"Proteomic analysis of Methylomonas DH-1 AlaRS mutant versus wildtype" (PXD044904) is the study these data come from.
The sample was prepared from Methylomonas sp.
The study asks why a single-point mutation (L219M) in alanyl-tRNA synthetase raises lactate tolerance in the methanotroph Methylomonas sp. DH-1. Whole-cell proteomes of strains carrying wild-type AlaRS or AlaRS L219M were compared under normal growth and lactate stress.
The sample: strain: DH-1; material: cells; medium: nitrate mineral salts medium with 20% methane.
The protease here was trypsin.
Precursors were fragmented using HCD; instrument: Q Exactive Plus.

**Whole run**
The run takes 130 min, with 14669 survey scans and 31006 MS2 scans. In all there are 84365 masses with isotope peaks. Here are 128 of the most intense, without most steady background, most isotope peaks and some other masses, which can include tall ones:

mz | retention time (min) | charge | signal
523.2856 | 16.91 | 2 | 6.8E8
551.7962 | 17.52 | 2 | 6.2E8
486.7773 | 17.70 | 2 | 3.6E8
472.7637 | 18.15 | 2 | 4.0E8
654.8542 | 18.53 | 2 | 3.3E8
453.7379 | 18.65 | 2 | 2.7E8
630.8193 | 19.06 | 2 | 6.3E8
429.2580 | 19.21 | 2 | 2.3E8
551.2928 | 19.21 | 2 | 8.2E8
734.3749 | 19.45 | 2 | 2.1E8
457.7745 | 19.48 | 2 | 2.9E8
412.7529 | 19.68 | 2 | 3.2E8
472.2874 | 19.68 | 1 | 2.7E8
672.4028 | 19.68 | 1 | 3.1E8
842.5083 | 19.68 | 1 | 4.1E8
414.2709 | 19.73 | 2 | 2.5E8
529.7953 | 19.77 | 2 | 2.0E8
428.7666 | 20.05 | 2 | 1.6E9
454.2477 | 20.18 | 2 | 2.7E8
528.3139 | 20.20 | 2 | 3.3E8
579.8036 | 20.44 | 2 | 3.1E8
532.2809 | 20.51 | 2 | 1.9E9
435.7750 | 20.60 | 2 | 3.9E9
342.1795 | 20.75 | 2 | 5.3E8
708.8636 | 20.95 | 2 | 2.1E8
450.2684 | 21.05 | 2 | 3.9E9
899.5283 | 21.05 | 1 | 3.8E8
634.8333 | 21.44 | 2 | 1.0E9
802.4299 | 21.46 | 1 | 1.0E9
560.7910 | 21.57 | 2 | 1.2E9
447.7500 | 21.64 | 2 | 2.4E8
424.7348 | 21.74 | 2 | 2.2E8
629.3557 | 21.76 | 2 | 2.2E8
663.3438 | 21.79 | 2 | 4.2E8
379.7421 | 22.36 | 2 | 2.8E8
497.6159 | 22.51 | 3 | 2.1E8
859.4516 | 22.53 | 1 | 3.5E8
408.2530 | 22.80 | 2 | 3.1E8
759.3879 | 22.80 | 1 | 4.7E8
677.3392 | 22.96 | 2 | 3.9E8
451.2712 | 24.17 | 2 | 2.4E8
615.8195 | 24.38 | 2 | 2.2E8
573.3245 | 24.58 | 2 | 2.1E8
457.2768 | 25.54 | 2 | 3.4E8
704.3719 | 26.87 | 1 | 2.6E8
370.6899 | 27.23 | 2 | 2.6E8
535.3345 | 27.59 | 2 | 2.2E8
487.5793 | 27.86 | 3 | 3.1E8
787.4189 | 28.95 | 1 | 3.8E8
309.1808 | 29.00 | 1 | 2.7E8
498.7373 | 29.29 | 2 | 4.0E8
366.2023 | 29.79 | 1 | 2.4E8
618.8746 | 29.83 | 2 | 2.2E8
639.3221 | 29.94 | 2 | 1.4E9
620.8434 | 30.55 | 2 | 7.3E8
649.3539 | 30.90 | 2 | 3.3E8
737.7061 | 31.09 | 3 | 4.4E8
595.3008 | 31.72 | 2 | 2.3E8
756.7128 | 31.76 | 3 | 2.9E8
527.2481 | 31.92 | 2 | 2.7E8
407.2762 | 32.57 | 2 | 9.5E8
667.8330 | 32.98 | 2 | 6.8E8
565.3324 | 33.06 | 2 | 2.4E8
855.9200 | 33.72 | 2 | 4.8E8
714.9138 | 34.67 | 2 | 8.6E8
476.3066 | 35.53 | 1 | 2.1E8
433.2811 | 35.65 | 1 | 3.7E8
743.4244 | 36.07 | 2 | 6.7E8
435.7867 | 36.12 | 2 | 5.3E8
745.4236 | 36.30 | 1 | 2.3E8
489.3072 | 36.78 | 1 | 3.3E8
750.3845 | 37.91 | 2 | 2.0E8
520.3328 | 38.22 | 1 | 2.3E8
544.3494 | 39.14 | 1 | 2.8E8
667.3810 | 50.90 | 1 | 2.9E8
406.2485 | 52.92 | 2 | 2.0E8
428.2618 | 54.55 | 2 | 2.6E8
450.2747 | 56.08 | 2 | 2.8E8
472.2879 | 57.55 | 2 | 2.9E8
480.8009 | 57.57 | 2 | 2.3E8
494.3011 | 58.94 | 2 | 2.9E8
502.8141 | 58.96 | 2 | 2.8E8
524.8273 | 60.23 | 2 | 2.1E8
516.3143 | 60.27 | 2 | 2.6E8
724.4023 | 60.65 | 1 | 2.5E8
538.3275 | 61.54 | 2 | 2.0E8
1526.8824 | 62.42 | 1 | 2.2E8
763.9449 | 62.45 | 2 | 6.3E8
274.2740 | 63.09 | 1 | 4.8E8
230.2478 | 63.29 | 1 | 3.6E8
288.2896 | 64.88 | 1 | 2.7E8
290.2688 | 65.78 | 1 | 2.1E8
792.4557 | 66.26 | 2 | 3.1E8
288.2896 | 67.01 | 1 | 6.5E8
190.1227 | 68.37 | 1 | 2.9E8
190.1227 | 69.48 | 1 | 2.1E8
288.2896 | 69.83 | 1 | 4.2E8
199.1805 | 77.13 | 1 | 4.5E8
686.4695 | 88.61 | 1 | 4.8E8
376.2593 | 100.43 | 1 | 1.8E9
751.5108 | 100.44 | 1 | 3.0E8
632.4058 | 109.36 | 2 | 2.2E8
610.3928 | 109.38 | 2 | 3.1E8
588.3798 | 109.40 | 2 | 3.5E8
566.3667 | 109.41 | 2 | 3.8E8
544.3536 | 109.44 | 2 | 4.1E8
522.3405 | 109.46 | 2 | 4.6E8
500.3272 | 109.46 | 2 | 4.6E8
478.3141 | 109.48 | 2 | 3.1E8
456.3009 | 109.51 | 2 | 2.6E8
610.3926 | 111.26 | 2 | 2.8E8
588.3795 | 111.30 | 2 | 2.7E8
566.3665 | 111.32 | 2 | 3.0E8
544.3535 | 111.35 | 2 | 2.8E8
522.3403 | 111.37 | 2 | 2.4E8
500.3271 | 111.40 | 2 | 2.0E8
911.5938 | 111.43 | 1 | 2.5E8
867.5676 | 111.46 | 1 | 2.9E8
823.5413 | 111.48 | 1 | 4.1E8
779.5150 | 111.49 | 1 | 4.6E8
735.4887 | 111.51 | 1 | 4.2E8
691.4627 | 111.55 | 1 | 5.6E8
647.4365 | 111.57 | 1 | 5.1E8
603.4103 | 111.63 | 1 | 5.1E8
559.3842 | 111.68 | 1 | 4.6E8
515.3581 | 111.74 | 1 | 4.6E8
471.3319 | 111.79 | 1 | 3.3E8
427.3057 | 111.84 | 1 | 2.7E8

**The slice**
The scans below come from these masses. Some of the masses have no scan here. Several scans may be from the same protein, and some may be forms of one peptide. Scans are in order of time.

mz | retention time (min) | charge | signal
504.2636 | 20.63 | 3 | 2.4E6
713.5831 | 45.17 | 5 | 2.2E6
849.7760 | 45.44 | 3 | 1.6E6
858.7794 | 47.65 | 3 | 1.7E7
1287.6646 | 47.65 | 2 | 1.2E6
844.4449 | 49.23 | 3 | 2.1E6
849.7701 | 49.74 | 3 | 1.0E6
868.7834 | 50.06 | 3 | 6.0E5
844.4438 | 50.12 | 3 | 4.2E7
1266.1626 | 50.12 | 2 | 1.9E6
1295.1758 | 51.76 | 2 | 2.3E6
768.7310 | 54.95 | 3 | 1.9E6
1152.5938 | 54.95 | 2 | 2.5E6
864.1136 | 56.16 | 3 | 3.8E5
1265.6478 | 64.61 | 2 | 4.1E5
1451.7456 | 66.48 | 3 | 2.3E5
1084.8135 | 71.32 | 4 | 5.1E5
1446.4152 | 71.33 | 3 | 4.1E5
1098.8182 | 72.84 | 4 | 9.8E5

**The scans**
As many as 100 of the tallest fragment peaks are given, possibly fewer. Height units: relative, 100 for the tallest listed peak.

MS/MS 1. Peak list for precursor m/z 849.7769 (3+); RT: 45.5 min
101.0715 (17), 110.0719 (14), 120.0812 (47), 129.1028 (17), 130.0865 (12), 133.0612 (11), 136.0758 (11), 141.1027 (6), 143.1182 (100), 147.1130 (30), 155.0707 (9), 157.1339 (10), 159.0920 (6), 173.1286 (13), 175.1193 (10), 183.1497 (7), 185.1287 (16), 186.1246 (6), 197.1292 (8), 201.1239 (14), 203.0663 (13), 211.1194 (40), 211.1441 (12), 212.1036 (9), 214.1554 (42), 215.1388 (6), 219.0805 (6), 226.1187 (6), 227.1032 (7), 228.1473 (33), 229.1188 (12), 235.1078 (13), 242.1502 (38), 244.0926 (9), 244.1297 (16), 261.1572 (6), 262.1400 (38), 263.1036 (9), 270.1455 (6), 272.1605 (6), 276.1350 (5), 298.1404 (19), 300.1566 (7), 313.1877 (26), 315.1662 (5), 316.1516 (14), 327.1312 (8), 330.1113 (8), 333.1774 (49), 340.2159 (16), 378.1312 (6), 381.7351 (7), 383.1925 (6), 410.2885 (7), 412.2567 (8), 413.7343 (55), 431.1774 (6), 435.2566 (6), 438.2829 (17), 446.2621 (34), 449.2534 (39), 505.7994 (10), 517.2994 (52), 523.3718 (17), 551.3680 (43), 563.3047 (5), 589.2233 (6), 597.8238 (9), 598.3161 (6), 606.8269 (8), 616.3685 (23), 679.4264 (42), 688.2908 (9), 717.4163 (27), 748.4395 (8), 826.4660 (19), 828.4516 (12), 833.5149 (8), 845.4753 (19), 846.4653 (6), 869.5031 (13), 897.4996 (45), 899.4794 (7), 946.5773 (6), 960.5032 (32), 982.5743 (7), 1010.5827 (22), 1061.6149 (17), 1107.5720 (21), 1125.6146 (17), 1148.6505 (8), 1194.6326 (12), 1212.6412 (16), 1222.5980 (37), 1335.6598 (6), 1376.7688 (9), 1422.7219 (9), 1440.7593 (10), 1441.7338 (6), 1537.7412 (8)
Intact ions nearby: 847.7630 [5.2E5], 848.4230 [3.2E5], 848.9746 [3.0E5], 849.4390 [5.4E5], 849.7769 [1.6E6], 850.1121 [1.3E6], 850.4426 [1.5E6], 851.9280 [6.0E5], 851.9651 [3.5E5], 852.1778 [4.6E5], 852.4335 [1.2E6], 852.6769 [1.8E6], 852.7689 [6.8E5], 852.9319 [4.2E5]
First choice: ARPLIQM(ox)ALDSLDFDQTVALADK 99%
Fragment assignments: 147.11 [y1] | 262.14 [y2] | 333.18 [y3] | 446.26 [y4] | 517.30 [y5] | 616.37 [y6] | 717.42 [y7] | 845.48 [y8] | 960.50 [y9] | 1107.57 [y10] | 1222.60 [y11] | 1422.72 [y13] | 1537.74 [y14] | 228.15 [b2] | 438.28 [b4] | 551.37 [b5] | 679.43 [b6] | 340.22 [b6^2] | 826.47 [b7] | 413.73 [b7^2] | 897.50 [b8] | 449.25 [b8^2] | 1010.58 [b9] | 505.80 [b9^2] | 1125.61 [b10] | 563.30 [b10^2] | 1212.64 [b11] | 606.83 [b11^2] | 1440.76 [b13] | 129.10 [y1-H2O] | 130.09 [y1-NH3] | 244.13 [y2-H2O] | 315.17 [y3-H2O] | 316.15 [y3-NH3] | 828.45 [y8-NH3] | 211.12 [b2-NH3] | 1061.61 [b10-CH4SO] | 1148.65 [b11-CH4SO] | 1194.63 [b11-H2O] | 597.82 [b11-H2O^2] | 598.32 [b11-NH3^2] | 410.29 [a4] | 523.37 [a5] | 869.50 [a8] | 157.13 [int AL-CO] | 173.13 [int SL-CO] | 183.15 [int PL-CO] | 185.13 [int AL] | 201.12 [int SL] | 203.07 [int DS] | 211.14 [int PL] | 214.16 [int IQ-CO] | 219.08 [int M(ox)A] | 229.12 [int LD] | 235.11 [int DF-CO] | 242.15 [int IQ] | 244.09 [int DQ] | 263.10 [int DF] | 272.16 [int TVA] | 300.16 [int ALD] | 378.13 [int DFD] | 431.18 [int DSLD] | 101.07 [immonium Q] | 120.08 [immonium F]

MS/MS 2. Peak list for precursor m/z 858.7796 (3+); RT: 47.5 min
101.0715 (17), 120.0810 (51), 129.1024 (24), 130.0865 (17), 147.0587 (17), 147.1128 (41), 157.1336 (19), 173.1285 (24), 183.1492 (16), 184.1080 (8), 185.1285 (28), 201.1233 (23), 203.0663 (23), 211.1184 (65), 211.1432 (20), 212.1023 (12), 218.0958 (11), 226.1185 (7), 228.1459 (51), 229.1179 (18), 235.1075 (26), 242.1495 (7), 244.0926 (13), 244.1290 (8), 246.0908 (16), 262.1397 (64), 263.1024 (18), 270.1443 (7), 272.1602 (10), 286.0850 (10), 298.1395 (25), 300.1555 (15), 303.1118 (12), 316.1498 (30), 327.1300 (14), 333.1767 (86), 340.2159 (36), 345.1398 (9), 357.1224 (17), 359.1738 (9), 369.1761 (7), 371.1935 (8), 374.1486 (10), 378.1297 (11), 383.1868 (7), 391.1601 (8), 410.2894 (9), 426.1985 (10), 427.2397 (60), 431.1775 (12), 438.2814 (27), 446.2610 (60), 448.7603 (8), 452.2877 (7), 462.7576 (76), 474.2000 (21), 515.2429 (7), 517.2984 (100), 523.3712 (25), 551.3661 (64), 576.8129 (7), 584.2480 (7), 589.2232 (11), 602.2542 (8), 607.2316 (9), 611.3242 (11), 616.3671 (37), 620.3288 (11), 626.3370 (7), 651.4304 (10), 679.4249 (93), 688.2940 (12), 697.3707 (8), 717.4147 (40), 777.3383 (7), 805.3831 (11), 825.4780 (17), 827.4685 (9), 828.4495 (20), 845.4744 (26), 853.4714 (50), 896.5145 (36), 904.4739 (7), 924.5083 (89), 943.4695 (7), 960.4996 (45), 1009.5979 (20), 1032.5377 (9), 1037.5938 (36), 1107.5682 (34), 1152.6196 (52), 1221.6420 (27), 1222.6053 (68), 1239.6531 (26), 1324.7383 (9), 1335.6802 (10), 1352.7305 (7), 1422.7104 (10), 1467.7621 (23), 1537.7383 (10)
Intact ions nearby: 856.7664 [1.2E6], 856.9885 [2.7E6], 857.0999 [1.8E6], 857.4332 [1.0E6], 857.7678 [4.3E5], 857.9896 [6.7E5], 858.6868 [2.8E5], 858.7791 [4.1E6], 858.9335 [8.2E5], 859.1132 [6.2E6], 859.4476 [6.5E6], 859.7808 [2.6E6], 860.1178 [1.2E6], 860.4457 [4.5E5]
First choice: no peptide assigned

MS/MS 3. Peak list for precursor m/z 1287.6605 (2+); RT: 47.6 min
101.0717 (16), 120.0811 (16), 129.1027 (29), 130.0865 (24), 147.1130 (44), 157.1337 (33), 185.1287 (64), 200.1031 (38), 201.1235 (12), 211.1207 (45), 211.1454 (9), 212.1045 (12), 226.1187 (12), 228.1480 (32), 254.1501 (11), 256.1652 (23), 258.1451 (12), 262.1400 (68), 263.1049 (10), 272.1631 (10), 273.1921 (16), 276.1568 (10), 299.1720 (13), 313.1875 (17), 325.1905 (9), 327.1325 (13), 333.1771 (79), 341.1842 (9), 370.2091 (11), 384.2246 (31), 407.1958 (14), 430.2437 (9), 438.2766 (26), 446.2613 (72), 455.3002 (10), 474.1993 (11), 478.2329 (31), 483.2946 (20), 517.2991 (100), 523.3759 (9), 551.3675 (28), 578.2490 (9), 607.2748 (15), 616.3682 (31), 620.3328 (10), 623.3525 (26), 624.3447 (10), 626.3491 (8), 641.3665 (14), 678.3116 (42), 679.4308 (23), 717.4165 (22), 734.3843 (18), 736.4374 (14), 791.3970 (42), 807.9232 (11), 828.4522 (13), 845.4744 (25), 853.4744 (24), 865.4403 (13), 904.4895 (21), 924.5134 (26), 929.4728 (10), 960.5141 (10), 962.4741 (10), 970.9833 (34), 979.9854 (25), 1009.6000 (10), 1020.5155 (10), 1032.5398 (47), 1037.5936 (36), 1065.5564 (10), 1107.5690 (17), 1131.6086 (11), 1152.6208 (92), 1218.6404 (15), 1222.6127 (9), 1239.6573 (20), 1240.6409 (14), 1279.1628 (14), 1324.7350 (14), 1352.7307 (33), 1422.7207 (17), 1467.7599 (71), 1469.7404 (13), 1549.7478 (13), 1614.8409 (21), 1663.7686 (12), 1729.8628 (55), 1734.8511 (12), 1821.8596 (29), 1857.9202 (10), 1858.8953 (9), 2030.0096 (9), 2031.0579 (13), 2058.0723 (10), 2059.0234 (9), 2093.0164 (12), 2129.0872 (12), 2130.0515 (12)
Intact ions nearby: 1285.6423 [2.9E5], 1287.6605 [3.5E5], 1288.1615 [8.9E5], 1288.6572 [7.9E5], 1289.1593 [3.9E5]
First choice: no reliable match

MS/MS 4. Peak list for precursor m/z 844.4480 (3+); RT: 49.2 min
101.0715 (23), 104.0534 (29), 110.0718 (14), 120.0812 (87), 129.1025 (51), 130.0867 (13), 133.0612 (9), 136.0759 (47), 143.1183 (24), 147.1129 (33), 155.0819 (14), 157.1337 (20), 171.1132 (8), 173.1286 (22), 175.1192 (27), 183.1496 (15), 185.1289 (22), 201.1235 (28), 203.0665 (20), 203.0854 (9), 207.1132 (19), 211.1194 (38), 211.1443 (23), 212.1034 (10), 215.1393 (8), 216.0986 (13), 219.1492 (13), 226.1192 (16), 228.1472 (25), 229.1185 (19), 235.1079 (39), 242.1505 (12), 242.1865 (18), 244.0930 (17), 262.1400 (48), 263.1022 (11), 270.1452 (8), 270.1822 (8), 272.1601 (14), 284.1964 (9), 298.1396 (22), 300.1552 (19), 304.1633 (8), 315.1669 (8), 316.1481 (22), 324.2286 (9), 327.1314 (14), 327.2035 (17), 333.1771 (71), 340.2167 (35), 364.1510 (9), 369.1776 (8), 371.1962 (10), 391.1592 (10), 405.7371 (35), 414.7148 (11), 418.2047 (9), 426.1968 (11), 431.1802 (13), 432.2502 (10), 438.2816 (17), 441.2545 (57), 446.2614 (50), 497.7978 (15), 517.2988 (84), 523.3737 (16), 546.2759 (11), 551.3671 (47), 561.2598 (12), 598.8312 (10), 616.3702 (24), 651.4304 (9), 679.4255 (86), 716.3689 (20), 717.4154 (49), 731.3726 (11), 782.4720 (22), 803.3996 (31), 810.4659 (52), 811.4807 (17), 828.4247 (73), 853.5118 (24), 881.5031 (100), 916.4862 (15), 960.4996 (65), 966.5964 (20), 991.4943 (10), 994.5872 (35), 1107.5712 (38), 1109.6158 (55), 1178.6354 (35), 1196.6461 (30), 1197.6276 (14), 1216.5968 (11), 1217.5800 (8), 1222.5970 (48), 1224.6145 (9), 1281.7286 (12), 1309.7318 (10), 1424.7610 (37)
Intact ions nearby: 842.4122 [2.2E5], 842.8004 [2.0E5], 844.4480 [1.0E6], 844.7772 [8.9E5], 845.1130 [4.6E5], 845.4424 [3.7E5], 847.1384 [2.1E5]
Relative to scan 1, the neutral mass is about 15.99 Da lighter. Recurring here: scan 1's y3, y4, y5, y6, y7, y9, y10 and y11. Moved by the same mass, divided by the ion's charge: scan 1's b7 to 810.47, b7^2 to 405.74, b8 to 881.50, b8^2 to 441.25, b9 to 994.59.
First choice: ARPLIQMALDSLDFDQTVALADK 99%
Fragment assignments: 147.11 [y1] | 262.14 [y2] | 333.18 [y3] | 446.26 [y4] | 517.30 [y5] | 616.37 [y6] | 717.42 [y7] | 960.50 [y9] | 1107.57 [y10] | 1222.60 [y11] | 228.15 [b2] | 438.28 [b4] | 551.37 [b5] | 679.43 [b6] | 340.22 [b6^2] | 810.47 [b7] | 405.74 [b7^2] | 881.50 [b8] | 441.25 [b8^2] | 994.59 [b9] | 497.80 [b9^2] | 1109.62 [b10] | 1196.65 [b11] | 598.83 [b11^2] | 1309.73 [b12] | 1424.76 [b13] | 129.10 [y1-H2O] | 130.09 [y1-NH3] | 315.17 [y3-H2O] | 316.15 [y3-NH3] | 211.12 [b2-NH3] | 432.25 [b8-H2O^2] | 1178.64 [b11-H2O] | 523.37 [a5] | 651.43 [a6] | 782.47 [a7] | 853.51 [a8] | 966.60 [a9] | 1281.73 [a12] | 143.12 [int VA-CO] | 157.13 [int AL-CO] | 171.11 [int VA] | 173.13 [int SL-CO] | 183.15 [int PL-CO] | 185.13 [int AL] | 201.12 [int SL] | 203.07 [int DS] | 203.09 [int MA] | 211.14 [int PL] | 216.10 [int DQ-CO] | 229.12 [int LD] | 235.11 [int DF-CO] | 242.15 [int IQ] | 244.09 [int DQ] | 263.10 [int DF] | 272.16 [int TVA] | 284.20 [int VAL] | 300.16 [int ALD] | 324.23 [int PLI] | 391.16 [int FDQ] | 431.18 [int DSLD] | 101.07 [immonium Q] | 104.05 [immonium M] | 120.08 [immonium F]

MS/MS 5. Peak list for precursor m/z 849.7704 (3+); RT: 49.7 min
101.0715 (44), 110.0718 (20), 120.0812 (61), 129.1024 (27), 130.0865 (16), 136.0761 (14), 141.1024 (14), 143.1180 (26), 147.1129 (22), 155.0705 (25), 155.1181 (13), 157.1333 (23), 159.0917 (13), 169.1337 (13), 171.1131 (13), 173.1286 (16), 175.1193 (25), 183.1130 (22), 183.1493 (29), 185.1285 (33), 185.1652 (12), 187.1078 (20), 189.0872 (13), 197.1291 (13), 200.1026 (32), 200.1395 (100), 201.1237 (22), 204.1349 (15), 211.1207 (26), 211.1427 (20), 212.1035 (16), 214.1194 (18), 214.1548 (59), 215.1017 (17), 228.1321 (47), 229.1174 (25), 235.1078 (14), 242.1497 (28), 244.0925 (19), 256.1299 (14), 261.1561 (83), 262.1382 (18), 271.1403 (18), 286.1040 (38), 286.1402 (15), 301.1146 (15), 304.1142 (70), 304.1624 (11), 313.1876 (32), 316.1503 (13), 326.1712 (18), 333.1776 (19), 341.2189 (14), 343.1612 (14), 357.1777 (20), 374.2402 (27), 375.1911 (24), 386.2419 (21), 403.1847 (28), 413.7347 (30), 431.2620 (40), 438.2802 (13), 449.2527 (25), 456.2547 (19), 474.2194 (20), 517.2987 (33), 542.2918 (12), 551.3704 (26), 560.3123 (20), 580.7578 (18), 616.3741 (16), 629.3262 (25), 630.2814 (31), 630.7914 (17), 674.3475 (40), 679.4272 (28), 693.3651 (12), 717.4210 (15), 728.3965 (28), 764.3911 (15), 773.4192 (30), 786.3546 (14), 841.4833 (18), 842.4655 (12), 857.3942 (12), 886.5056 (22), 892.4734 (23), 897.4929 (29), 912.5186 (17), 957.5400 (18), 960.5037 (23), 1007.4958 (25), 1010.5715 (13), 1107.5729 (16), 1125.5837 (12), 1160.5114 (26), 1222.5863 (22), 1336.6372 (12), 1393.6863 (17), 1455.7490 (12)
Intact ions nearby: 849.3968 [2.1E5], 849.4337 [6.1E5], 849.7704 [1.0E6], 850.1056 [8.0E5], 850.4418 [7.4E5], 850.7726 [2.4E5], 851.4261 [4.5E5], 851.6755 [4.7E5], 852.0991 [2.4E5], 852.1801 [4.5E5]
The same precursor as scan 1, but 4 min later. Shared peaks include that scan's y2, y3, y5, y6, y7, y9, y10 and y11.
First choice: ARPLIQM(ox)ALDSLDFDQTVALADK 90%
Fragment assignments: 147.11 [y1] | 262.14 [y2] | 333.18 [y3] | 517.30 [y5] | 616.37 [y6] | 717.42 [y7] | 960.50 [y9] | 1107.57 [y10] | 1222.59 [y11] | 438.28 [b4] | 551.37 [b5] | 679.43 [b6] | 413.73 [b7^2] | 897.49 [b8] | 449.25 [b8^2] | 1010.57 [b9] | 129.10 [y1-H2O] | 130.09 [y1-NH3] | 316.15 [y3-NH3] | 211.12 [b2-NH3] | 1007.50 [b18-NH3^2] | 101.07 [immonium Q] | 120.08 [immonium F]

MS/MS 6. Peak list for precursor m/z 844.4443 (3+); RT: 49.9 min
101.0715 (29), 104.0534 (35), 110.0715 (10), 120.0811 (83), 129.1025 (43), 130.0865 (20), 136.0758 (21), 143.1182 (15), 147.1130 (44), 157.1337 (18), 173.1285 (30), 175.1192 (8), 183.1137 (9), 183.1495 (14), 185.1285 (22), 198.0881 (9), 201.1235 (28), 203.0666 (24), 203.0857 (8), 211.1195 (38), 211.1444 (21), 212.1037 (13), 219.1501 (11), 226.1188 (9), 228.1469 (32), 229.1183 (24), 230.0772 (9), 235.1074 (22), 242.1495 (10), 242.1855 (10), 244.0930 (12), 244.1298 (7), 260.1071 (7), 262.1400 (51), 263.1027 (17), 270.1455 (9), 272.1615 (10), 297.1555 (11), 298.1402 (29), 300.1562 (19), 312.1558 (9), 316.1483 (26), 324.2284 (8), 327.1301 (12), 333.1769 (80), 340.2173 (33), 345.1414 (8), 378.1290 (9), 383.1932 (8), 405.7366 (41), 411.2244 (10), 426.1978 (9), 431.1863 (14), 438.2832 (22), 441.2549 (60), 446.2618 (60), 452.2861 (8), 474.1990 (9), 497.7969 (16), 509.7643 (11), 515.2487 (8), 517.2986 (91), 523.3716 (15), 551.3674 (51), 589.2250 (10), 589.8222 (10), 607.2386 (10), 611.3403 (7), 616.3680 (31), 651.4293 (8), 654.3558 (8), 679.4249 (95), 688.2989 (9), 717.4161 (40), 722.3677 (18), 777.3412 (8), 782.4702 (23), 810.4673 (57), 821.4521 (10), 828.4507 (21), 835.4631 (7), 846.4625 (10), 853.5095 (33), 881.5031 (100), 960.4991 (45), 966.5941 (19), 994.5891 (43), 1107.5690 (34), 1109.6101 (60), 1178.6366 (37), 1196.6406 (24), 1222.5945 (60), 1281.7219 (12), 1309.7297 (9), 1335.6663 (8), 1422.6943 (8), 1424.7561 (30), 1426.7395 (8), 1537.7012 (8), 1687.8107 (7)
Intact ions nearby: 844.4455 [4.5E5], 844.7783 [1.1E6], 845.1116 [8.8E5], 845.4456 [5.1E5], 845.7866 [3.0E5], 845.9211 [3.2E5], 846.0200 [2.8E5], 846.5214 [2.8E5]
Same precursor as scan 4. Shared peaks include scan 4's y3, y4, y5, y6, y7, y9, y10 and y11.
First choice: ARPLIQMALDSLDFDQTVALADK 99%
Fragment assignments: 147.11 [y1] | 262.14 [y2] | 333.18 [y3] | 446.26 [y4] | 517.30 [y5] | 616.37 [y6] | 717.42 [y7] | 960.50 [y9] | 1107.57 [y10] | 1222.59 [y11] | 228.15 [b2] | 438.28 [b4] | 551.37 [b5] | 679.42 [b6] | 340.22 [b6^2] | 810.47 [b7] | 405.74 [b7^2] | 881.50 [b8] | 441.25 [b8^2] | 994.59 [b9] | 497.80 [b9^2] | 1109.61 [b10] | 1196.64 [b11] | 1309.73 [b12] | 1424.76 [b13] | 129.10 [y1-H2O] | 130.09 [y1-NH3] | 244.13 [y2-H2O] | 316.15 [y3-NH3] | 828.45 [y8-NH3] | 211.12 [b2-NH3] | 1178.64 [b11-H2O] | 589.82 [b11-H2O^2] | 523.37 [a5] | 651.43 [a6] | 782.47 [a7] | 853.51 [a8] | 966.59 [a9] | 157.13 [int AL-CO] | 173.13 [int SL-CO] | 183.11 [int SL-H2O] | 183.15 [int PL-CO] | 185.13 [int AL] | 201.12 [int SL] | 203.07 [int DS] | 203.09 [int MA] | 211.14 [int PL] | 229.12 [int LD] | 235.11 [int DF-CO] | 242.15 [int IQ] | 244.09 [int DQ] | 260.11 [int QM] | 263.10 [int DF] | 272.16 [int TVA] | 300.16 [int ALD] | 324.23 [int PLI] | 327.13 [int DQT-H2O] | 345.14 [int DQT] | 378.13 [int DFD] | 452.29 [int PLIQ] | 101.07 [immonium Q] | 104.05 [immonium M] | 120.08 [immonium F]

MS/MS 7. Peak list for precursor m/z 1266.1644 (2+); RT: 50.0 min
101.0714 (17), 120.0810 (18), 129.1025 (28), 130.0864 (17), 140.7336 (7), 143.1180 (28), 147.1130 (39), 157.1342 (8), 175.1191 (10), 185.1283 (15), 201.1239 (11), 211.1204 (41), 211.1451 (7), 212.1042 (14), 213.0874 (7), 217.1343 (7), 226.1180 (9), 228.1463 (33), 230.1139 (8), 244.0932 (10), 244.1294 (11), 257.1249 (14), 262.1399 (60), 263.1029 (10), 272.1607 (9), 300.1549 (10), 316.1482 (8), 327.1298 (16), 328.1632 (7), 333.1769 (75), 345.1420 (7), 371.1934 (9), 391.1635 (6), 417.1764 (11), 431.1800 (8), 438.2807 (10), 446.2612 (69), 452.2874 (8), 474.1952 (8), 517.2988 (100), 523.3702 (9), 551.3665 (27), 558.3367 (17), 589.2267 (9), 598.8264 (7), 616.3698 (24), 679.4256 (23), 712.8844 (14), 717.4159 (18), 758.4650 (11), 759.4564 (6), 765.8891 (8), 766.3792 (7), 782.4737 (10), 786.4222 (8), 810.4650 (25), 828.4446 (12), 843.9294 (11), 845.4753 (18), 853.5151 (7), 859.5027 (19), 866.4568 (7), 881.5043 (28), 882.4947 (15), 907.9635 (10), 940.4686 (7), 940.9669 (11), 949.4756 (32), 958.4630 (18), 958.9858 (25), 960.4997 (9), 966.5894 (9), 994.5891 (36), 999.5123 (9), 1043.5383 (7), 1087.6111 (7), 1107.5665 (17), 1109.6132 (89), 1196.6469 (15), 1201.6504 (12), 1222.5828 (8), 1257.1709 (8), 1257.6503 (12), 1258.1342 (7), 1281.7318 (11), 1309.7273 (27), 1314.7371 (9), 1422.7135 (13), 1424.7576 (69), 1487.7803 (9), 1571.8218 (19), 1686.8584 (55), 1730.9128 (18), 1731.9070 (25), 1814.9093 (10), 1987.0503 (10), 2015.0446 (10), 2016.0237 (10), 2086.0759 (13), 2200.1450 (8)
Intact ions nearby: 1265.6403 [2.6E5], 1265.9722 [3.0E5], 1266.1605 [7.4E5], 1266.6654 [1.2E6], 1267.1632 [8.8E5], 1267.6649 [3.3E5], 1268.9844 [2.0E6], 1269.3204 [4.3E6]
Same neutral mass as scan 6, in a different charge state and at about the same time. The peaks in common include that scan's y2, y3, y4, y5, y6, y7, y9 and y10.
First choice: ARPLIQMALDSLDFDQTVALADK 99%
Fragment assignments: 147.11 [y1] | 262.14 [y2] | 333.18 [y3] | 446.26 [y4] | 517.30 [y5] | 616.37 [y6] | 717.42 [y7] | 845.48 [y8] | 960.50 [y9] | 1107.57 [y10] | 1422.71 [y13] | 228.15 [b2] | 438.28 [b4] | 551.37 [b5] | 679.43 [b6] | 810.47 [b7] | 881.50 [b8] | 994.59 [b9] | 1109.61 [b10] | 1196.65 [b11] | 598.83 [b11^2] | 1309.73 [b12] | 1424.76 [b13] | 712.88 [b13^2] | 1571.82 [b14] | 786.42 [b14^2] | 1686.86 [b15] | 843.93 [b15^2] | 1814.91 [b16] | 907.96 [b16^2] | 2015.04 [b18] | 2086.08 [b19] | 1043.54 [b19^2] | 129.10 [y1-H2O] | 130.09 [y1-NH3] | 244.13 [y2-H2O] | 316.15 [y3-NH3] | 828.44 [y8-NH3] | 211.12 [b2-NH3] | 949.48 [b17-H2O^2] | 999.51 [b18-NH3^2] | 523.37 [a5] | 782.47 [a7] | 966.59 [a9] | 1281.73 [a12] | 1257.17 [parent-H2O^2] | 1257.65 [parent-NH3^2] | 157.13 [int AL-CO] | 185.13 [int AL] | 201.12 [int SL] | 211.15 [int PL] | 212.10 [int QT-H2O] | 230.11 [int QT] | 244.09 [int DQ] | 263.10 [int DF] | 272.16 [int TVA] | 300.15 [int ALD] | 327.13 [int DQT-H2O] | 345.14 [int DQT] | 371.19 [int ALAD] | 391.16 [int FDQ] | 431.18 [int DSLD] | 452.29 [int PLIQ] | 101.07 [immonium Q] | 120.08 [immonium F]

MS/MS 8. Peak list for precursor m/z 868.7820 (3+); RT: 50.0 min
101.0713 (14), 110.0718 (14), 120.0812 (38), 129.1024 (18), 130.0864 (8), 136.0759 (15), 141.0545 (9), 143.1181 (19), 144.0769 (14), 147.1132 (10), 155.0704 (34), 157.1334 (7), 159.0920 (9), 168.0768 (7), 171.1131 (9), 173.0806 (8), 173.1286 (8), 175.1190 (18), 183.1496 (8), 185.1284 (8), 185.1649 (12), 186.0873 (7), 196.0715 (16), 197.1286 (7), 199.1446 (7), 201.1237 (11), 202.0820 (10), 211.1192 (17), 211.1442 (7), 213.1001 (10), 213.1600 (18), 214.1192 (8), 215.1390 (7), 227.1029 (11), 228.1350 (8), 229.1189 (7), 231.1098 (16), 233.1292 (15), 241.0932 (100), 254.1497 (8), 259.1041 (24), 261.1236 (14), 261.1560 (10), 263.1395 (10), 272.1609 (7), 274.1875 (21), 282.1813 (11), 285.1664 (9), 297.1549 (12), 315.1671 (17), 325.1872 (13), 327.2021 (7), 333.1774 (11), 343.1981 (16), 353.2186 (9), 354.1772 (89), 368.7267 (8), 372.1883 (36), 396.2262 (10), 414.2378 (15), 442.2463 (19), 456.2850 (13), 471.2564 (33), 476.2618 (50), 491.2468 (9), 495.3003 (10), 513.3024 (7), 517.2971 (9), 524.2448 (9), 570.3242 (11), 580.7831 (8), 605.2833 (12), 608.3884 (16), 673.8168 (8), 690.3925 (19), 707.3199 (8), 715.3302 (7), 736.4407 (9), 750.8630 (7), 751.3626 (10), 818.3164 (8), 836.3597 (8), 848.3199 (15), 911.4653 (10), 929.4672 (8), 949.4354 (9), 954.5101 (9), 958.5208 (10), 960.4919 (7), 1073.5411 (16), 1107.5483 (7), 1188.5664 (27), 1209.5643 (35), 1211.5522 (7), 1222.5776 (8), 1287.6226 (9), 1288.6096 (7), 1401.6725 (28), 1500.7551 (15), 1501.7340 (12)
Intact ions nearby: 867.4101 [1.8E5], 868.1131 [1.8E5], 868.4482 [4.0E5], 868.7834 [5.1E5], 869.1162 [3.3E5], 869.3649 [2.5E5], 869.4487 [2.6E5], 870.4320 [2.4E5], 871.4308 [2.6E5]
Against scan 1, this peptide measures about 57.02 Da heavier. Recurring here: scan 1's y1, y3, y5, y9, y10 and y11. Shifted by that mass, divided by the ion's charge: that scan's b2 to 285.17, b4 to 495.30, b5 to 608.39, b6 to 736.44, b6^2 to 368.73.
First choice: (cam)-ARPLIQM(ox)ALDSLDFDQTVALADK 65%
Fragment assignments: 147.11 [y1] | 333.18 [y3] | 517.30 [y5] | 960.49 [y9] | 1107.55 [y10] | 1222.58 [y11] | 285.17 [b2] | 495.30 [b4] | 608.39 [b5] | 736.44 [b6] | 368.73 [b6^2] | 442.25 [b7^2] | 954.51 [b8] | 129.10 [y1-H2O] | 130.09 [y1-NH3] | 315.17 [y3-H2O] | 414.24 [y8-H2O^2] | 101.07 [a1] | 120.08 [immonium F]

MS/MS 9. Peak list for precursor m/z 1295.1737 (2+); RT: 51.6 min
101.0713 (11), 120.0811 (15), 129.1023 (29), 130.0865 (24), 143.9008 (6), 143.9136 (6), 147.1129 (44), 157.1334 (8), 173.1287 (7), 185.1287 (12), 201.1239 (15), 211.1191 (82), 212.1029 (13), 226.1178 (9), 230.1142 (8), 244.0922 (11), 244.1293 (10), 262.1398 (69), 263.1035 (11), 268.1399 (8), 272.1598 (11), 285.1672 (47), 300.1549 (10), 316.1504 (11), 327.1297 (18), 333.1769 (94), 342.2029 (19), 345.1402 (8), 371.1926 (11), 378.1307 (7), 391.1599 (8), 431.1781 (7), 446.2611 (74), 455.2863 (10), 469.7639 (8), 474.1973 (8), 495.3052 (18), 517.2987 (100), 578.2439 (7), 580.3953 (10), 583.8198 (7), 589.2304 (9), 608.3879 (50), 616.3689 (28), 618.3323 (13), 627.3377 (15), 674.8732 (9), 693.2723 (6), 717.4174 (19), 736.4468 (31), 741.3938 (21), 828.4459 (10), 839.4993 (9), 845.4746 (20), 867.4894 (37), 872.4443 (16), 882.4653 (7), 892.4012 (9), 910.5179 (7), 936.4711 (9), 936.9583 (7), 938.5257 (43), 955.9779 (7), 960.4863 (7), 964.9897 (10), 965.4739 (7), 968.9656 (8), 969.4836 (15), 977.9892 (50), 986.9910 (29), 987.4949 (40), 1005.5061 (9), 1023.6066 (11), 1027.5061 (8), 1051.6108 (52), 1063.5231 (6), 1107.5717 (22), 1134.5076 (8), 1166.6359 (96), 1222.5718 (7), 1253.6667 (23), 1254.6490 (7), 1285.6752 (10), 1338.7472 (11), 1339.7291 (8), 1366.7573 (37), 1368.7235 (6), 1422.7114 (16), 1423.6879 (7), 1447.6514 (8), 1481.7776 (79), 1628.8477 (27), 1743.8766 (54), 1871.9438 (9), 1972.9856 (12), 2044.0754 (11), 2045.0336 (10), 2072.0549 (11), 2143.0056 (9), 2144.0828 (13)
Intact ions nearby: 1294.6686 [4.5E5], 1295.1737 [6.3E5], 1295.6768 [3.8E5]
Compared with scan 1, this peptide measures about 42.02 Da heavier. Shared peaks include scan 1's y4, y5, y6, y7, y8, y9, y10 and y13. Shifted by that mass: scan 1's b11 to 1254.65.
First choice: (ac)-ARPLIQM(ox)ALDSLDFDQTVALADK 90%
Fragment assignments: 147.11 [y1] | 262.14 [y2] | 333.18 [y3] | 446.26 [y4] | 517.30 [y5] | 616.37 [y6] | 717.42 [y7] | 845.47 [y8] | 960.49 [y9] | 1107.57 [y10] | 1422.71 [y13] | 1254.65 [b11] | 936.96 [b16^2] | 987.49 [b17^2] | 2144.08 [b19] | 129.10 [y1-H2O] | 130.09 [y1-NH3] | 244.13 [y2-H2O] | 316.15 [y3-NH3] | 828.45 [y8-NH3] | 1063.52 [b19-H2O^2] | 272.16 [int TVA] | 300.15 [int ALD] | 327.13 [int DQT-H2O] | 345.14 [int DQT] | 371.19 [int ALAD] | 378.13 [int DFD] | 391.16 [int FDQ] | 431.18 [int DSLD] | 101.07 [immonium Q] | 120.08 [immonium F]

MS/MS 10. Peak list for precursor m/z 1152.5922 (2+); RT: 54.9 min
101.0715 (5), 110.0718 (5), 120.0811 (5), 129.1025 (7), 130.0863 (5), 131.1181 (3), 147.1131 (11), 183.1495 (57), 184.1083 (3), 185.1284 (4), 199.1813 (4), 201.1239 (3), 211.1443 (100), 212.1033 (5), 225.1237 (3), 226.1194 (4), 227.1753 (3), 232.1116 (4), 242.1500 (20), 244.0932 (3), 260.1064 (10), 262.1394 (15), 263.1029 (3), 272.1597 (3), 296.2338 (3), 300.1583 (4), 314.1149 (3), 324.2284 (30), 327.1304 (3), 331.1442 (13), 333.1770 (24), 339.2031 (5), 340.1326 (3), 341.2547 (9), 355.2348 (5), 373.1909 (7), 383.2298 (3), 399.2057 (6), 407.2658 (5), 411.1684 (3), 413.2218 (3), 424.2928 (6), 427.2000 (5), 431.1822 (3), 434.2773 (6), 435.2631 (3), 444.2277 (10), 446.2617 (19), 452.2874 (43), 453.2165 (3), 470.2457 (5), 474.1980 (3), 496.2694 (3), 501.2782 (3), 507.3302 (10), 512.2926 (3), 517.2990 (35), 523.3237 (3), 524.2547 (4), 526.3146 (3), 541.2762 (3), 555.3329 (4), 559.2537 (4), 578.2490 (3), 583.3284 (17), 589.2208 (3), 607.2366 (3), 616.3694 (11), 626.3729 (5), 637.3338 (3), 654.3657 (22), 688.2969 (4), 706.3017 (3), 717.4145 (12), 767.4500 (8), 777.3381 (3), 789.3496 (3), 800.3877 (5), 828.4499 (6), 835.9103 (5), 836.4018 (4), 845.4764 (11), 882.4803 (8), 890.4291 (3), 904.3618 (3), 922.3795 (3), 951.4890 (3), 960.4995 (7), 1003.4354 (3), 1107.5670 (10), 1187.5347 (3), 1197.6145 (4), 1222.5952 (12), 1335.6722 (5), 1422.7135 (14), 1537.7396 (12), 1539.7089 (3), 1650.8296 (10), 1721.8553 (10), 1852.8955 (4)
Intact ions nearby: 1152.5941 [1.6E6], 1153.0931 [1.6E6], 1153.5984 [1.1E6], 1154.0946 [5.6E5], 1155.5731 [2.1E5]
Against scan 6, the neutral mass is about 227.14 Da lighter. Recurring here: that scan's y3, y4, y5, y6, y7, y9, y10 and y11. Shifted by that mass: that scan's b4 to 211.14 (b2 here), b5 to 324.23 (b3 here), b6 to 452.29 (b4 here), b7 to 583.33 (b5 here), b8 to 654.37 (b6 here).
First choice: PLIQMALDSLDFDQTVALADK 99%
Fragment assignments: 147.11 [y1] | 262.14 [y2] | 333.18 [y3] | 446.26 [y4] | 517.30 [y5] | 616.37 [y6] | 717.41 [y7] | 845.48 [y8] | 960.50 [y9] | 1107.57 [y10] | 1222.60 [y11] | 1335.67 [y12] | 1422.71 [y13] | 1537.74 [y14] | 1650.83 [y15] | 1721.86 [y16] | 1852.90 [y17] | 211.14 [b2] | 324.23 [b3] | 452.29 [b4] | 583.33 [b5] | 654.37 [b6] | 767.45 [b7] | 882.48 [b8] | 1197.61 [b11] | 129.10 [y1-H2O] | 130.09 [y1-NH3] | 828.45 [y8-NH3] | 434.28 [b4-H2O] | 435.26 [b4-NH3] | 637.33 [b6-NH3] | 951.49 [b9-H2O] | 183.15 [a2] | 296.23 [a3] | 424.29 [a4] | 555.33 [a5] | 626.37 [a6] | 185.13 [int AL] | 199.18 [int LI-CO] | 201.12 [int SL] | 227.18 [int LI] | 232.11 [int QM-CO] | 242.15 [int IQ] | 244.09 [int DQ] | 260.11 [int QM] | 263.10 [int DF] | 272.16 [int TVA] | 300.16 [int ALD] | 331.14 [int QMA] | 355.23 [int LIQ] | 373.19 [int IQM] | 444.23 [int IQMA] | 101.07 [immonium Q] | 120.08 [immonium F]

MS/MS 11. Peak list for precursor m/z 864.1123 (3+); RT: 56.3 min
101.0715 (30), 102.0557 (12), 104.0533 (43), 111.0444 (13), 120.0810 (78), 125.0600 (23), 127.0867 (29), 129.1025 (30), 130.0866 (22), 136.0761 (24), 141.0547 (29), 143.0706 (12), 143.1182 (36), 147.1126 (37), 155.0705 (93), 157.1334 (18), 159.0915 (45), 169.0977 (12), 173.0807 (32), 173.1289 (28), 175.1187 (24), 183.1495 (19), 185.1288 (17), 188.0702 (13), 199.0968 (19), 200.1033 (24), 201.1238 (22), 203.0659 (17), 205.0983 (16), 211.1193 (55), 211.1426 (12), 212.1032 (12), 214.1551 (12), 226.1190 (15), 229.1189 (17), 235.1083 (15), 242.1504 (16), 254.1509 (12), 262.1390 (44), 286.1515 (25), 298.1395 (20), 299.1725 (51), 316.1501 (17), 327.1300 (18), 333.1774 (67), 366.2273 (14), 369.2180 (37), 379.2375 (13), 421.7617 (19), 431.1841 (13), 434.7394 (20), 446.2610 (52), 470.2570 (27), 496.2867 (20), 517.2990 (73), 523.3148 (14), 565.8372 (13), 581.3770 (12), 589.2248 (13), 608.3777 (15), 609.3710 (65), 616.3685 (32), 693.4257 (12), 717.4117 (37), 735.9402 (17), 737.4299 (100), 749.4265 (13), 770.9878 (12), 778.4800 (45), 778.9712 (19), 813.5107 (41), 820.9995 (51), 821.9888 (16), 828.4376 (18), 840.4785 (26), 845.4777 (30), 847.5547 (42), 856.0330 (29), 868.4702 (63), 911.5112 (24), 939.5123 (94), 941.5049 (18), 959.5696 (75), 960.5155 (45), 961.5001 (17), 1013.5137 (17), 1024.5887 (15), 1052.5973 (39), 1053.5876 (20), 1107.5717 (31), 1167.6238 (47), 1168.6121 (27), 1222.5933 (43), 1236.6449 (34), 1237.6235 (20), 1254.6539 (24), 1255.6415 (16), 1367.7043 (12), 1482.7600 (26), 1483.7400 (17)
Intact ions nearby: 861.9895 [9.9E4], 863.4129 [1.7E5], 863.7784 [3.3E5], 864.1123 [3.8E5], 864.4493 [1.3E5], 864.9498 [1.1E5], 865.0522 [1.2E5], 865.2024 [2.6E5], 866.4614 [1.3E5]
First choice: no peptide assigned

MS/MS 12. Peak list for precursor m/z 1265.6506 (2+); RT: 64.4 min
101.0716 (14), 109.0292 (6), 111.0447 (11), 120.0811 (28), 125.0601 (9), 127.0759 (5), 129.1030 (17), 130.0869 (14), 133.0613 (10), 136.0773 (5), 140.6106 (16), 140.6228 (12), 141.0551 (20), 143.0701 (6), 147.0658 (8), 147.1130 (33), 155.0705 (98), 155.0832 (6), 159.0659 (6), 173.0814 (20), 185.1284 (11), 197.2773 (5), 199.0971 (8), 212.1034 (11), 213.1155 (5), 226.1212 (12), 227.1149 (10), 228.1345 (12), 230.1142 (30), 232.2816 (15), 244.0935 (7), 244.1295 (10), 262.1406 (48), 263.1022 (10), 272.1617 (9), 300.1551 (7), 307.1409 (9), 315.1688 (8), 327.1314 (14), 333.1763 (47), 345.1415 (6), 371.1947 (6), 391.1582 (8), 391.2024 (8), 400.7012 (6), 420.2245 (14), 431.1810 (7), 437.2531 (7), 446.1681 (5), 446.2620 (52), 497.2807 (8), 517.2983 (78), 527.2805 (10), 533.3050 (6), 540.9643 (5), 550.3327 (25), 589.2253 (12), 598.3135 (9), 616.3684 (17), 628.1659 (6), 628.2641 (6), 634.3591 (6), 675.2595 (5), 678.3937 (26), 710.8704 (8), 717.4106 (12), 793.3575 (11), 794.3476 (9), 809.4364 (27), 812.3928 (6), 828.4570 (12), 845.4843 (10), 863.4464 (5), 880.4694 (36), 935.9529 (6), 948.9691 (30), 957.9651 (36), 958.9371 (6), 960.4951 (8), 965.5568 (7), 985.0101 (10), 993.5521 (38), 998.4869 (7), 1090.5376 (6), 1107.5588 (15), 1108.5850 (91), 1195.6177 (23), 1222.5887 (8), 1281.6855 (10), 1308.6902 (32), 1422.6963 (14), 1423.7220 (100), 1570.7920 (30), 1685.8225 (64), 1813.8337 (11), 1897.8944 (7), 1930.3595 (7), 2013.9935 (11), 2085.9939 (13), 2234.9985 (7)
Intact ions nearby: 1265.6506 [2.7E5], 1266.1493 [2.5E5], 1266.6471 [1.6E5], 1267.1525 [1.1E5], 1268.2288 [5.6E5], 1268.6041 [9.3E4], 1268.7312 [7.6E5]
First choice: ARPLIQ(-nh3)M(ox)ALDSLDFDQTVALADK 45% / ARP(ox)LIQ(-nh3)MALDSLDFDQTVALADK 25%
The site of the modification is ambiguous.
Fragment assignments for the leading candidate: 147.11 [y1] | 262.14 [y2] | 333.18 [y3] | 446.26 [y4] | 517.30 [y5] | 616.37 [y6] | 717.41 [y7] | 845.48 [y8] | 960.50 [y9] | 1107.56 [y10] | 1222.59 [y11] | 1422.70 [y13] | 809.44 [b7] | 880.47 [b8] | 993.55 [b9] | 1108.59 [b10] | 1195.62 [b11] | 598.31 [b11^2] | 1308.69 [b12] | 1423.72 [b13] | 1570.79 [b14] | 1685.82 [b15] | 957.97 [b17^2] | 2013.99 [b18] | 129.10 [y1-H2O] | 130.09 [y1-NH3] | 244.13 [y2-H2O] | 315.17 [y3-H2O] | 828.46 [y8-NH3] | 1090.54 [y10-NH3] | 863.45 [b8-NH3] | 1897.89 [b17-NH3] | 948.97 [b17-H2O^2] | 998.49 [b18-H2O^2] | 965.56 [a9] | 185.13 [int AL] | 212.10 [int QT-H2O] | 230.11 [int QT] | 244.09 [int DQ] | 263.10 [int DF] | 272.16 [int TVA] | 300.16 [int ALD] | 327.13 [int DQT-H2O] | 345.14 [int DQT] | 371.19 [int ALAD] | 391.16 [int FDQ] | 101.07 [immonium Q] | 120.08 [immonium F]

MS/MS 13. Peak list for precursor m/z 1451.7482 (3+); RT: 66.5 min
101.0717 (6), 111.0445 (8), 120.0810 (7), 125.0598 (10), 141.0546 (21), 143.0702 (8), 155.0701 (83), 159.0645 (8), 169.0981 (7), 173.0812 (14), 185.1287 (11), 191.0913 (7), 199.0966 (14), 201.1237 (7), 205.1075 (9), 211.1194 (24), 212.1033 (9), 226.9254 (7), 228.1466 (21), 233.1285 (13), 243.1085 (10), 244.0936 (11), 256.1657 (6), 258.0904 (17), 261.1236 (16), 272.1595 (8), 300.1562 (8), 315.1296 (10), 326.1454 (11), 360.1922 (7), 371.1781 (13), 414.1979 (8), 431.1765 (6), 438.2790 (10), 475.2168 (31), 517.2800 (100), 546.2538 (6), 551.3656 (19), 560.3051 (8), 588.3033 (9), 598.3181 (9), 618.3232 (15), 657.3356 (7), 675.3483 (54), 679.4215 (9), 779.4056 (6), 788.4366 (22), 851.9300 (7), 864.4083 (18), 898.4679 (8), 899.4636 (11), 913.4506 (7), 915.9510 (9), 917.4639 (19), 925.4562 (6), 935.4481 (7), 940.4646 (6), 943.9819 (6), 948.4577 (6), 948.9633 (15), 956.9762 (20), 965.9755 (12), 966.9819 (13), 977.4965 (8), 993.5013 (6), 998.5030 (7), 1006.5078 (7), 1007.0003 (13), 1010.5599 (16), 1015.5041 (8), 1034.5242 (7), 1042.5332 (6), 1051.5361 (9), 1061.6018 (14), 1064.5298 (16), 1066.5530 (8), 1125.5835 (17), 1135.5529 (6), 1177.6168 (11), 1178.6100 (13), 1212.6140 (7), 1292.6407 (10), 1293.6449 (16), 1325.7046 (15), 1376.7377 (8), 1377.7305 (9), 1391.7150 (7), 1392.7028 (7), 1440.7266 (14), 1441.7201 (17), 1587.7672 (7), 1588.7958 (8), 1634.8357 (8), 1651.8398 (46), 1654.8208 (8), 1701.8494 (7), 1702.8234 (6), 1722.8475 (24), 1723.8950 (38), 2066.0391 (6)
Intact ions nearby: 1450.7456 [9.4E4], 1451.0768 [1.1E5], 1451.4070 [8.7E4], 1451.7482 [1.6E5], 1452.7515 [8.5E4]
First choice: ARPLIQM(ox)ALDSLDFDQTVALADKVAPYVDIFEIGTPC(cam)IK with an M+3 precursor 80% / ARPLIQM(ox)ALDSLDFDQ(deam)TVALADKVAPYVDIFEIGTPC(cam)IK with an M+2 precursor 15%
The 1 Da shift has two readings: isotope or deamidation.
Fragment assignments for the leading candidate: 517.28 [y4] | 618.32 [y5] | 675.35 [y6] | 788.44 [y7] | 917.46 [y8] | 1064.53 [y9] | 1177.62 [y10] | 1292.64 [y11] | 1391.72 [y12] | 1651.84 [y14] | 1722.85 [y15] | 228.15 [b2] | 438.28 [b4] | 551.37 [b5] | 679.42 [b6] | 1010.56 [b9] | 1125.58 [b10] | 1212.61 [b11] | 1325.70 [b12] | 1440.73 [b13] | 1702.82 [b15] | 851.93 [b15^2] | 915.95 [b16^2] | 1051.54 [b19^2] | 657.34 [y6-H2O] | 899.46 [y8-H2O] | 1634.84 [y14-NH3] | 211.12 [b2-NH3] | 1061.60 [b10-CH4SO] | 598.32 [b11-NH3^2] | 1376.74 [b13-CH4SO] | 1007.00 [b18-H2O^2] | 1042.53 [b19-H2O^2] | 256.17 [int ALA] | 272.16 [int TVA] | 300.16 [int ALD] | 360.19 [int PYV] | 431.18 [int DSLD] | 475.22 [int PYVD] | 588.30 [int PYVDI] | 101.07 [immonium Q] | 120.08 [immonium F] | 1178.61 [y10+i] | 1293.64 [y11+i] | 1377.73 [b13-CH4SO+i] | 1441.72 [b13+i]

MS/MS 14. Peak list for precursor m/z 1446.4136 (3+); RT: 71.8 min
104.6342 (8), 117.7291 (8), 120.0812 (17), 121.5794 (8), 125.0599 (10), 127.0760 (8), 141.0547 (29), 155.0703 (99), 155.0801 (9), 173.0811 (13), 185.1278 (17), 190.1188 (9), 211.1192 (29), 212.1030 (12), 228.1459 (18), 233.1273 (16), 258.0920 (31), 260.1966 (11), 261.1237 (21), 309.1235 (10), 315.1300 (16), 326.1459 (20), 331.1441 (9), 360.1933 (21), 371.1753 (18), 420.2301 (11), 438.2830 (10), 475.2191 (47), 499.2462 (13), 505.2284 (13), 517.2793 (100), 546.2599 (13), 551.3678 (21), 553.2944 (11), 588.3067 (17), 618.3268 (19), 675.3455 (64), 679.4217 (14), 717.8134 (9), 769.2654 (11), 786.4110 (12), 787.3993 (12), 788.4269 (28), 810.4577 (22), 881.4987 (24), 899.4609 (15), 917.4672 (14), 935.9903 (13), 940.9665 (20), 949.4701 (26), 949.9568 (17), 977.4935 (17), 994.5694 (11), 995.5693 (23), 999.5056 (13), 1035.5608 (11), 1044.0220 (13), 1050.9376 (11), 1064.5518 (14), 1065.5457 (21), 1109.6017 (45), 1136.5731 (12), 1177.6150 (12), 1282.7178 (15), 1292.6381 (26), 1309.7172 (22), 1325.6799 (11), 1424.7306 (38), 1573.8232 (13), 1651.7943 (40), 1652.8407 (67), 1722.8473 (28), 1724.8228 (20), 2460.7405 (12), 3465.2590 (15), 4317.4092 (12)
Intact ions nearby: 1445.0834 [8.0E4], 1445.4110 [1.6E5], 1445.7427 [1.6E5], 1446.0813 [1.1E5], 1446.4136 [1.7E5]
First choice: ARPLIQMALDSLDFDQ(deam)TVALADKVAPYVDIFEIGTPC(cam)IK with an M+2 precursor 90%
Fragment assignments: 260.20 [y2] | 420.23 [y3] | 517.28 [y4] | 618.33 [y5] | 675.35 [y6] | 788.43 [y7] | 917.47 [y8] | 1064.55 [y9] | 1177.62 [y10] | 1292.64 [y11] | 1722.85 [y15] | 228.15 [b2] | 438.28 [b4] | 551.37 [b5] | 679.42 [b6] | 810.46 [b7] | 881.50 [b8] | 994.57 [b9] | 1109.60 [b10] | 1309.72 [b12] | 1424.73 [b13] | 786.41 [b14^2] | 1044.02 [b19^2] | 899.46 [y8-H2O] | 211.12 [b2-NH3] | 949.96 [b17-H2O^2] | 999.51 [b18-H2O^2] | 185.13 [int AL] | 233.13 [int PY-CO] | 261.12 [int PY] | 331.14 [int QMA] | 371.18 [int PC(cam)I] | 475.22 [int PYVD] | 505.23 [int DIFE] | 120.08 [immonium F] | 995.57 [b9+i] | 1065.55 [y9+i]

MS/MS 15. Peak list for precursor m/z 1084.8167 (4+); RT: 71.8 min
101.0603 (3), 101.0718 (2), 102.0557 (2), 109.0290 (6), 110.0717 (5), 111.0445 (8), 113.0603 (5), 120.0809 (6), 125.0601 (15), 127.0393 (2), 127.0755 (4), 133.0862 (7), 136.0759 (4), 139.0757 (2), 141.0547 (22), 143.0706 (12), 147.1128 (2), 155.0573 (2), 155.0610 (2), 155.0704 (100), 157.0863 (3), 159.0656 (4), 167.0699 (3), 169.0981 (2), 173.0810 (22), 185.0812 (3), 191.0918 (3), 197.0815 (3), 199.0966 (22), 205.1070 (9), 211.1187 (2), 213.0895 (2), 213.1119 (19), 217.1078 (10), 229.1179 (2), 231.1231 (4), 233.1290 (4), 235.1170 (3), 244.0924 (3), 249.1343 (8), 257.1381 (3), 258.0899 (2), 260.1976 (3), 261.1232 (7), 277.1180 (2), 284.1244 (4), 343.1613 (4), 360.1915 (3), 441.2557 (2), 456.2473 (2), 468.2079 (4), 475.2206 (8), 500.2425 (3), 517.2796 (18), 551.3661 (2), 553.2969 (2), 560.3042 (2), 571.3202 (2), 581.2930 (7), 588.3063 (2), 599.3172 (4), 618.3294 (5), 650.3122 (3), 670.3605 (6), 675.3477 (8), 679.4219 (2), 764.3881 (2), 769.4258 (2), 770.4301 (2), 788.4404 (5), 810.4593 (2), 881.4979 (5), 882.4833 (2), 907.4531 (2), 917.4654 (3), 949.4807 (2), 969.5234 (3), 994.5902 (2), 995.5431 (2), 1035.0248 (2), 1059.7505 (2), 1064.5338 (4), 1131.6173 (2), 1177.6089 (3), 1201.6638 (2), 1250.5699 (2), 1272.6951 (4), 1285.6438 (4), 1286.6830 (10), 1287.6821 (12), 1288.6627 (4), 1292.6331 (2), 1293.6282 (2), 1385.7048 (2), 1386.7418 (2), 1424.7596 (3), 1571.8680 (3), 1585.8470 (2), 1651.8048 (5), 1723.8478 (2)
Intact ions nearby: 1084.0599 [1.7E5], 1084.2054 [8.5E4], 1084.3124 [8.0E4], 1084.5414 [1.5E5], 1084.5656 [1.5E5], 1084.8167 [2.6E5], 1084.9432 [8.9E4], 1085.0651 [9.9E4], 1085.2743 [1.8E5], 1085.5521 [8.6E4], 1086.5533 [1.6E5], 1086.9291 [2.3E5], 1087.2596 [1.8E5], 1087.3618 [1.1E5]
First choice: ARPLIQMALDSLDFDQTVALADKVAPYVDIFEIGTPC(cam)IK with an M+2 precursor 85%
Fragment assignments: 147.11 [y1] | 260.20 [y2] | 517.28 [y4] | 618.33 [y5] | 675.35 [y6] | 788.44 [y7] | 917.47 [y8] | 1064.53 [y9] | 1177.61 [y10] | 1292.63 [y11] | 551.37 [b5] | 679.42 [b6] | 810.46 [b7] | 881.50 [b8] | 441.26 [b8^2] | 994.59 [b9] | 1424.76 [b13] | 770.43 [y7-H2O] | 211.12 [b2-NH3] | 949.48 [b17-H2O^2] | 1035.02 [b19-NH3^2] | 101.07 [immonium Q] | 102.06 [immonium E] | 120.08 [immonium F] | 136.08 [immonium Y] | 1293.63 [y11+i]

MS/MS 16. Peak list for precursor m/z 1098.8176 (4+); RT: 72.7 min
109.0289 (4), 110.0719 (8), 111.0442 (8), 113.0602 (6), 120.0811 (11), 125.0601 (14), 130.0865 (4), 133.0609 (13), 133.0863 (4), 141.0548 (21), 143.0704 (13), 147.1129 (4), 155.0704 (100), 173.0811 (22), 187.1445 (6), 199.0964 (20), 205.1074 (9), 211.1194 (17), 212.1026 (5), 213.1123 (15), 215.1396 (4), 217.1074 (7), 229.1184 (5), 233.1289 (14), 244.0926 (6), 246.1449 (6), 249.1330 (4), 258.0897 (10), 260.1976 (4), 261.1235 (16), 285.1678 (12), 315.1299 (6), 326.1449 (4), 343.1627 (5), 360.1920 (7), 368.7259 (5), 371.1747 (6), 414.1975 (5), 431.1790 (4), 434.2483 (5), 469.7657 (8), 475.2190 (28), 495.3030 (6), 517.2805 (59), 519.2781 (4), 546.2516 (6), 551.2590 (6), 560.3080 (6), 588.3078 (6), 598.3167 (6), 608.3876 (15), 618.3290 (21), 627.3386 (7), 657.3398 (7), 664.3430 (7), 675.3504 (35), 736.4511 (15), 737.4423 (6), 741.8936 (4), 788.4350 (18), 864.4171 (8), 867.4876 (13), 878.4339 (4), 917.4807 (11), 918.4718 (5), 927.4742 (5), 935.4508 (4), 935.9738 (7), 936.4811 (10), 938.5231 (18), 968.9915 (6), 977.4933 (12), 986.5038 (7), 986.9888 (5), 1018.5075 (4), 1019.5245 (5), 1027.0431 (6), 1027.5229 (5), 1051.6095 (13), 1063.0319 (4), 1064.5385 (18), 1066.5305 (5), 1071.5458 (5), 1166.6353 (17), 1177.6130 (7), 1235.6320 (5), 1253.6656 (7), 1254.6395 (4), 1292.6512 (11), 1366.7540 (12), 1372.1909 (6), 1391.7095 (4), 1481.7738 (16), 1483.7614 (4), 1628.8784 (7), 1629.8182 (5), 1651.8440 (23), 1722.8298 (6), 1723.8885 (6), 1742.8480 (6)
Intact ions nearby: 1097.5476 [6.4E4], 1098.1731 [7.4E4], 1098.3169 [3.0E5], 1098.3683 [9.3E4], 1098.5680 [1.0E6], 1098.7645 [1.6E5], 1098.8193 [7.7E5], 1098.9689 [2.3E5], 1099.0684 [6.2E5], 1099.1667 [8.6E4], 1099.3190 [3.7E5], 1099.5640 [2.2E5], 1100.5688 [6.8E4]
First choice: ARPLIQM(ox)ALDSLDFDQTVALADK(ac)VAPYVDIFEIGTPC(cam)IK 75% / (ac)-ARPLIQM(ox)ALDSLDFDQTVALADKVAPYVDIFEIGTPC(cam)IK 15%
The site of the modification is ambiguous.
Fragment assignments for the leading candidate: 147.11 [y1] | 260.20 [y2] | 517.28 [y4] | 618.33 [y5] | 675.35 [y6] | 788.44 [y7] | 917.48 [y8] | 1064.54 [y9] | 1292.65 [y11] | 1651.84 [y14] | 130.09 [y1-NH3] | 657.34 [y6-H2O] | 211.12 [b2-NH3] | 598.32 [b11-NH3^2] | 360.19 [int PYV] | 371.17 [int PC(cam)I] | 431.18 [int DSLD] | 475.22 [int PYVD] | 588.31 [int PYVDI] | 120.08 [immonium F]

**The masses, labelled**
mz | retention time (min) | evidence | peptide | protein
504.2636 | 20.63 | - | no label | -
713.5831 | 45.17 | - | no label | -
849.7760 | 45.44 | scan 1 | ARPLIQM(ox)ALDSLDFDQTVALADK | 3-hexulose-6-phosphate synthase (A0A177MZG5)
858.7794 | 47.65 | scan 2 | no label | -
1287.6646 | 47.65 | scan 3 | no label | -
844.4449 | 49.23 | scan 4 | ARPLIQMALDSLDFDQTVALADK | 3-hexulose-6-phosphate synthase (A0A177MZG5)
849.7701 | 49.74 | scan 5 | ARPLIQM(ox)ALDSLDFDQTVALADK | 3-hexulose-6-phosphate synthase (A0A177MZG5)
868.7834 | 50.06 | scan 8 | (cam)-ARPLIQM(ox)ALDSLDFDQTVALADK (uncertain) | 3-hexulose-6-phosphate synthase (A0A177MZG5), if the peptide is right
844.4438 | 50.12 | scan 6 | ARPLIQMALDSLDFDQTVALADK | 3-hexulose-6-phosphate synthase (A0A177MZG5)
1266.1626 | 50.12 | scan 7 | ARPLIQMALDSLDFDQTVALADK | 3-hexulose-6-phosphate synthase (A0A177MZG5)
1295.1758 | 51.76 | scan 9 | (ac)-ARPLIQM(ox)ALDSLDFDQTVALADK | 3-hexulose-6-phosphate synthase (A0A177MZG5)
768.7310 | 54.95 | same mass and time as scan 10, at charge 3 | PLIQMALDSLDFDQTVALADK | 3-hexulose-6-phosphate synthase (A0A177MZG5)
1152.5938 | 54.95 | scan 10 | PLIQMALDSLDFDQTVALADK | 3-hexulose-6-phosphate synthase (A0A177MZG5)
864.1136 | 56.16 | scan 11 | no label | -
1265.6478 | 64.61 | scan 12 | ARPLIQ(-nh3)M(ox)ALDSLDFDQTVALADK (only a guess) | 3-hexulose-6-phosphate synthase (A0A177MZG5), if the peptide is right
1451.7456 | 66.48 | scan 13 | ARPLIQM(ox)ALDSLDFDQTVALADKVAPYVDIFEIGTPC(cam)IK with an M+3 precursor (uncertain) | 3-hexulose-6-phosphate synthase (A0A177MZG5)
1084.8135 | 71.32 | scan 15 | ARPLIQMALDSLDFDQTVALADKVAPYVDIFEIGTPC(cam)IK with an M+2 precursor | 3-hexulose-6-phosphate synthase (A0A177MZG5)
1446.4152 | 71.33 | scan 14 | ARPLIQMALDSLDFDQ(deam)TVALADKVAPYVDIFEIGTPC(cam)IK with an M+2 precursor | 3-hexulose-6-phosphate synthase (A0A177MZG5)
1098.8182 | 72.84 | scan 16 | ARPLIQM(ox)ALDSLDFDQTVALADK(ac)VAPYVDIFEIGTPC(cam)IK (site uncertain) | 3-hexulose-6-phosphate synthase (A0A177MZG5)

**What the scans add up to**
- Scans 1, 4, 5, 6, 7, 9, 10, 13, 14, 15 and 16: 3 peptides of 3-hexulose-6-phosphate synthase (A1356_20700, A0A177MZG5, Methylomonas koyamae). These scans cover residues 2-40 of its 215 residues. Scans 8 and 12 may belong here too.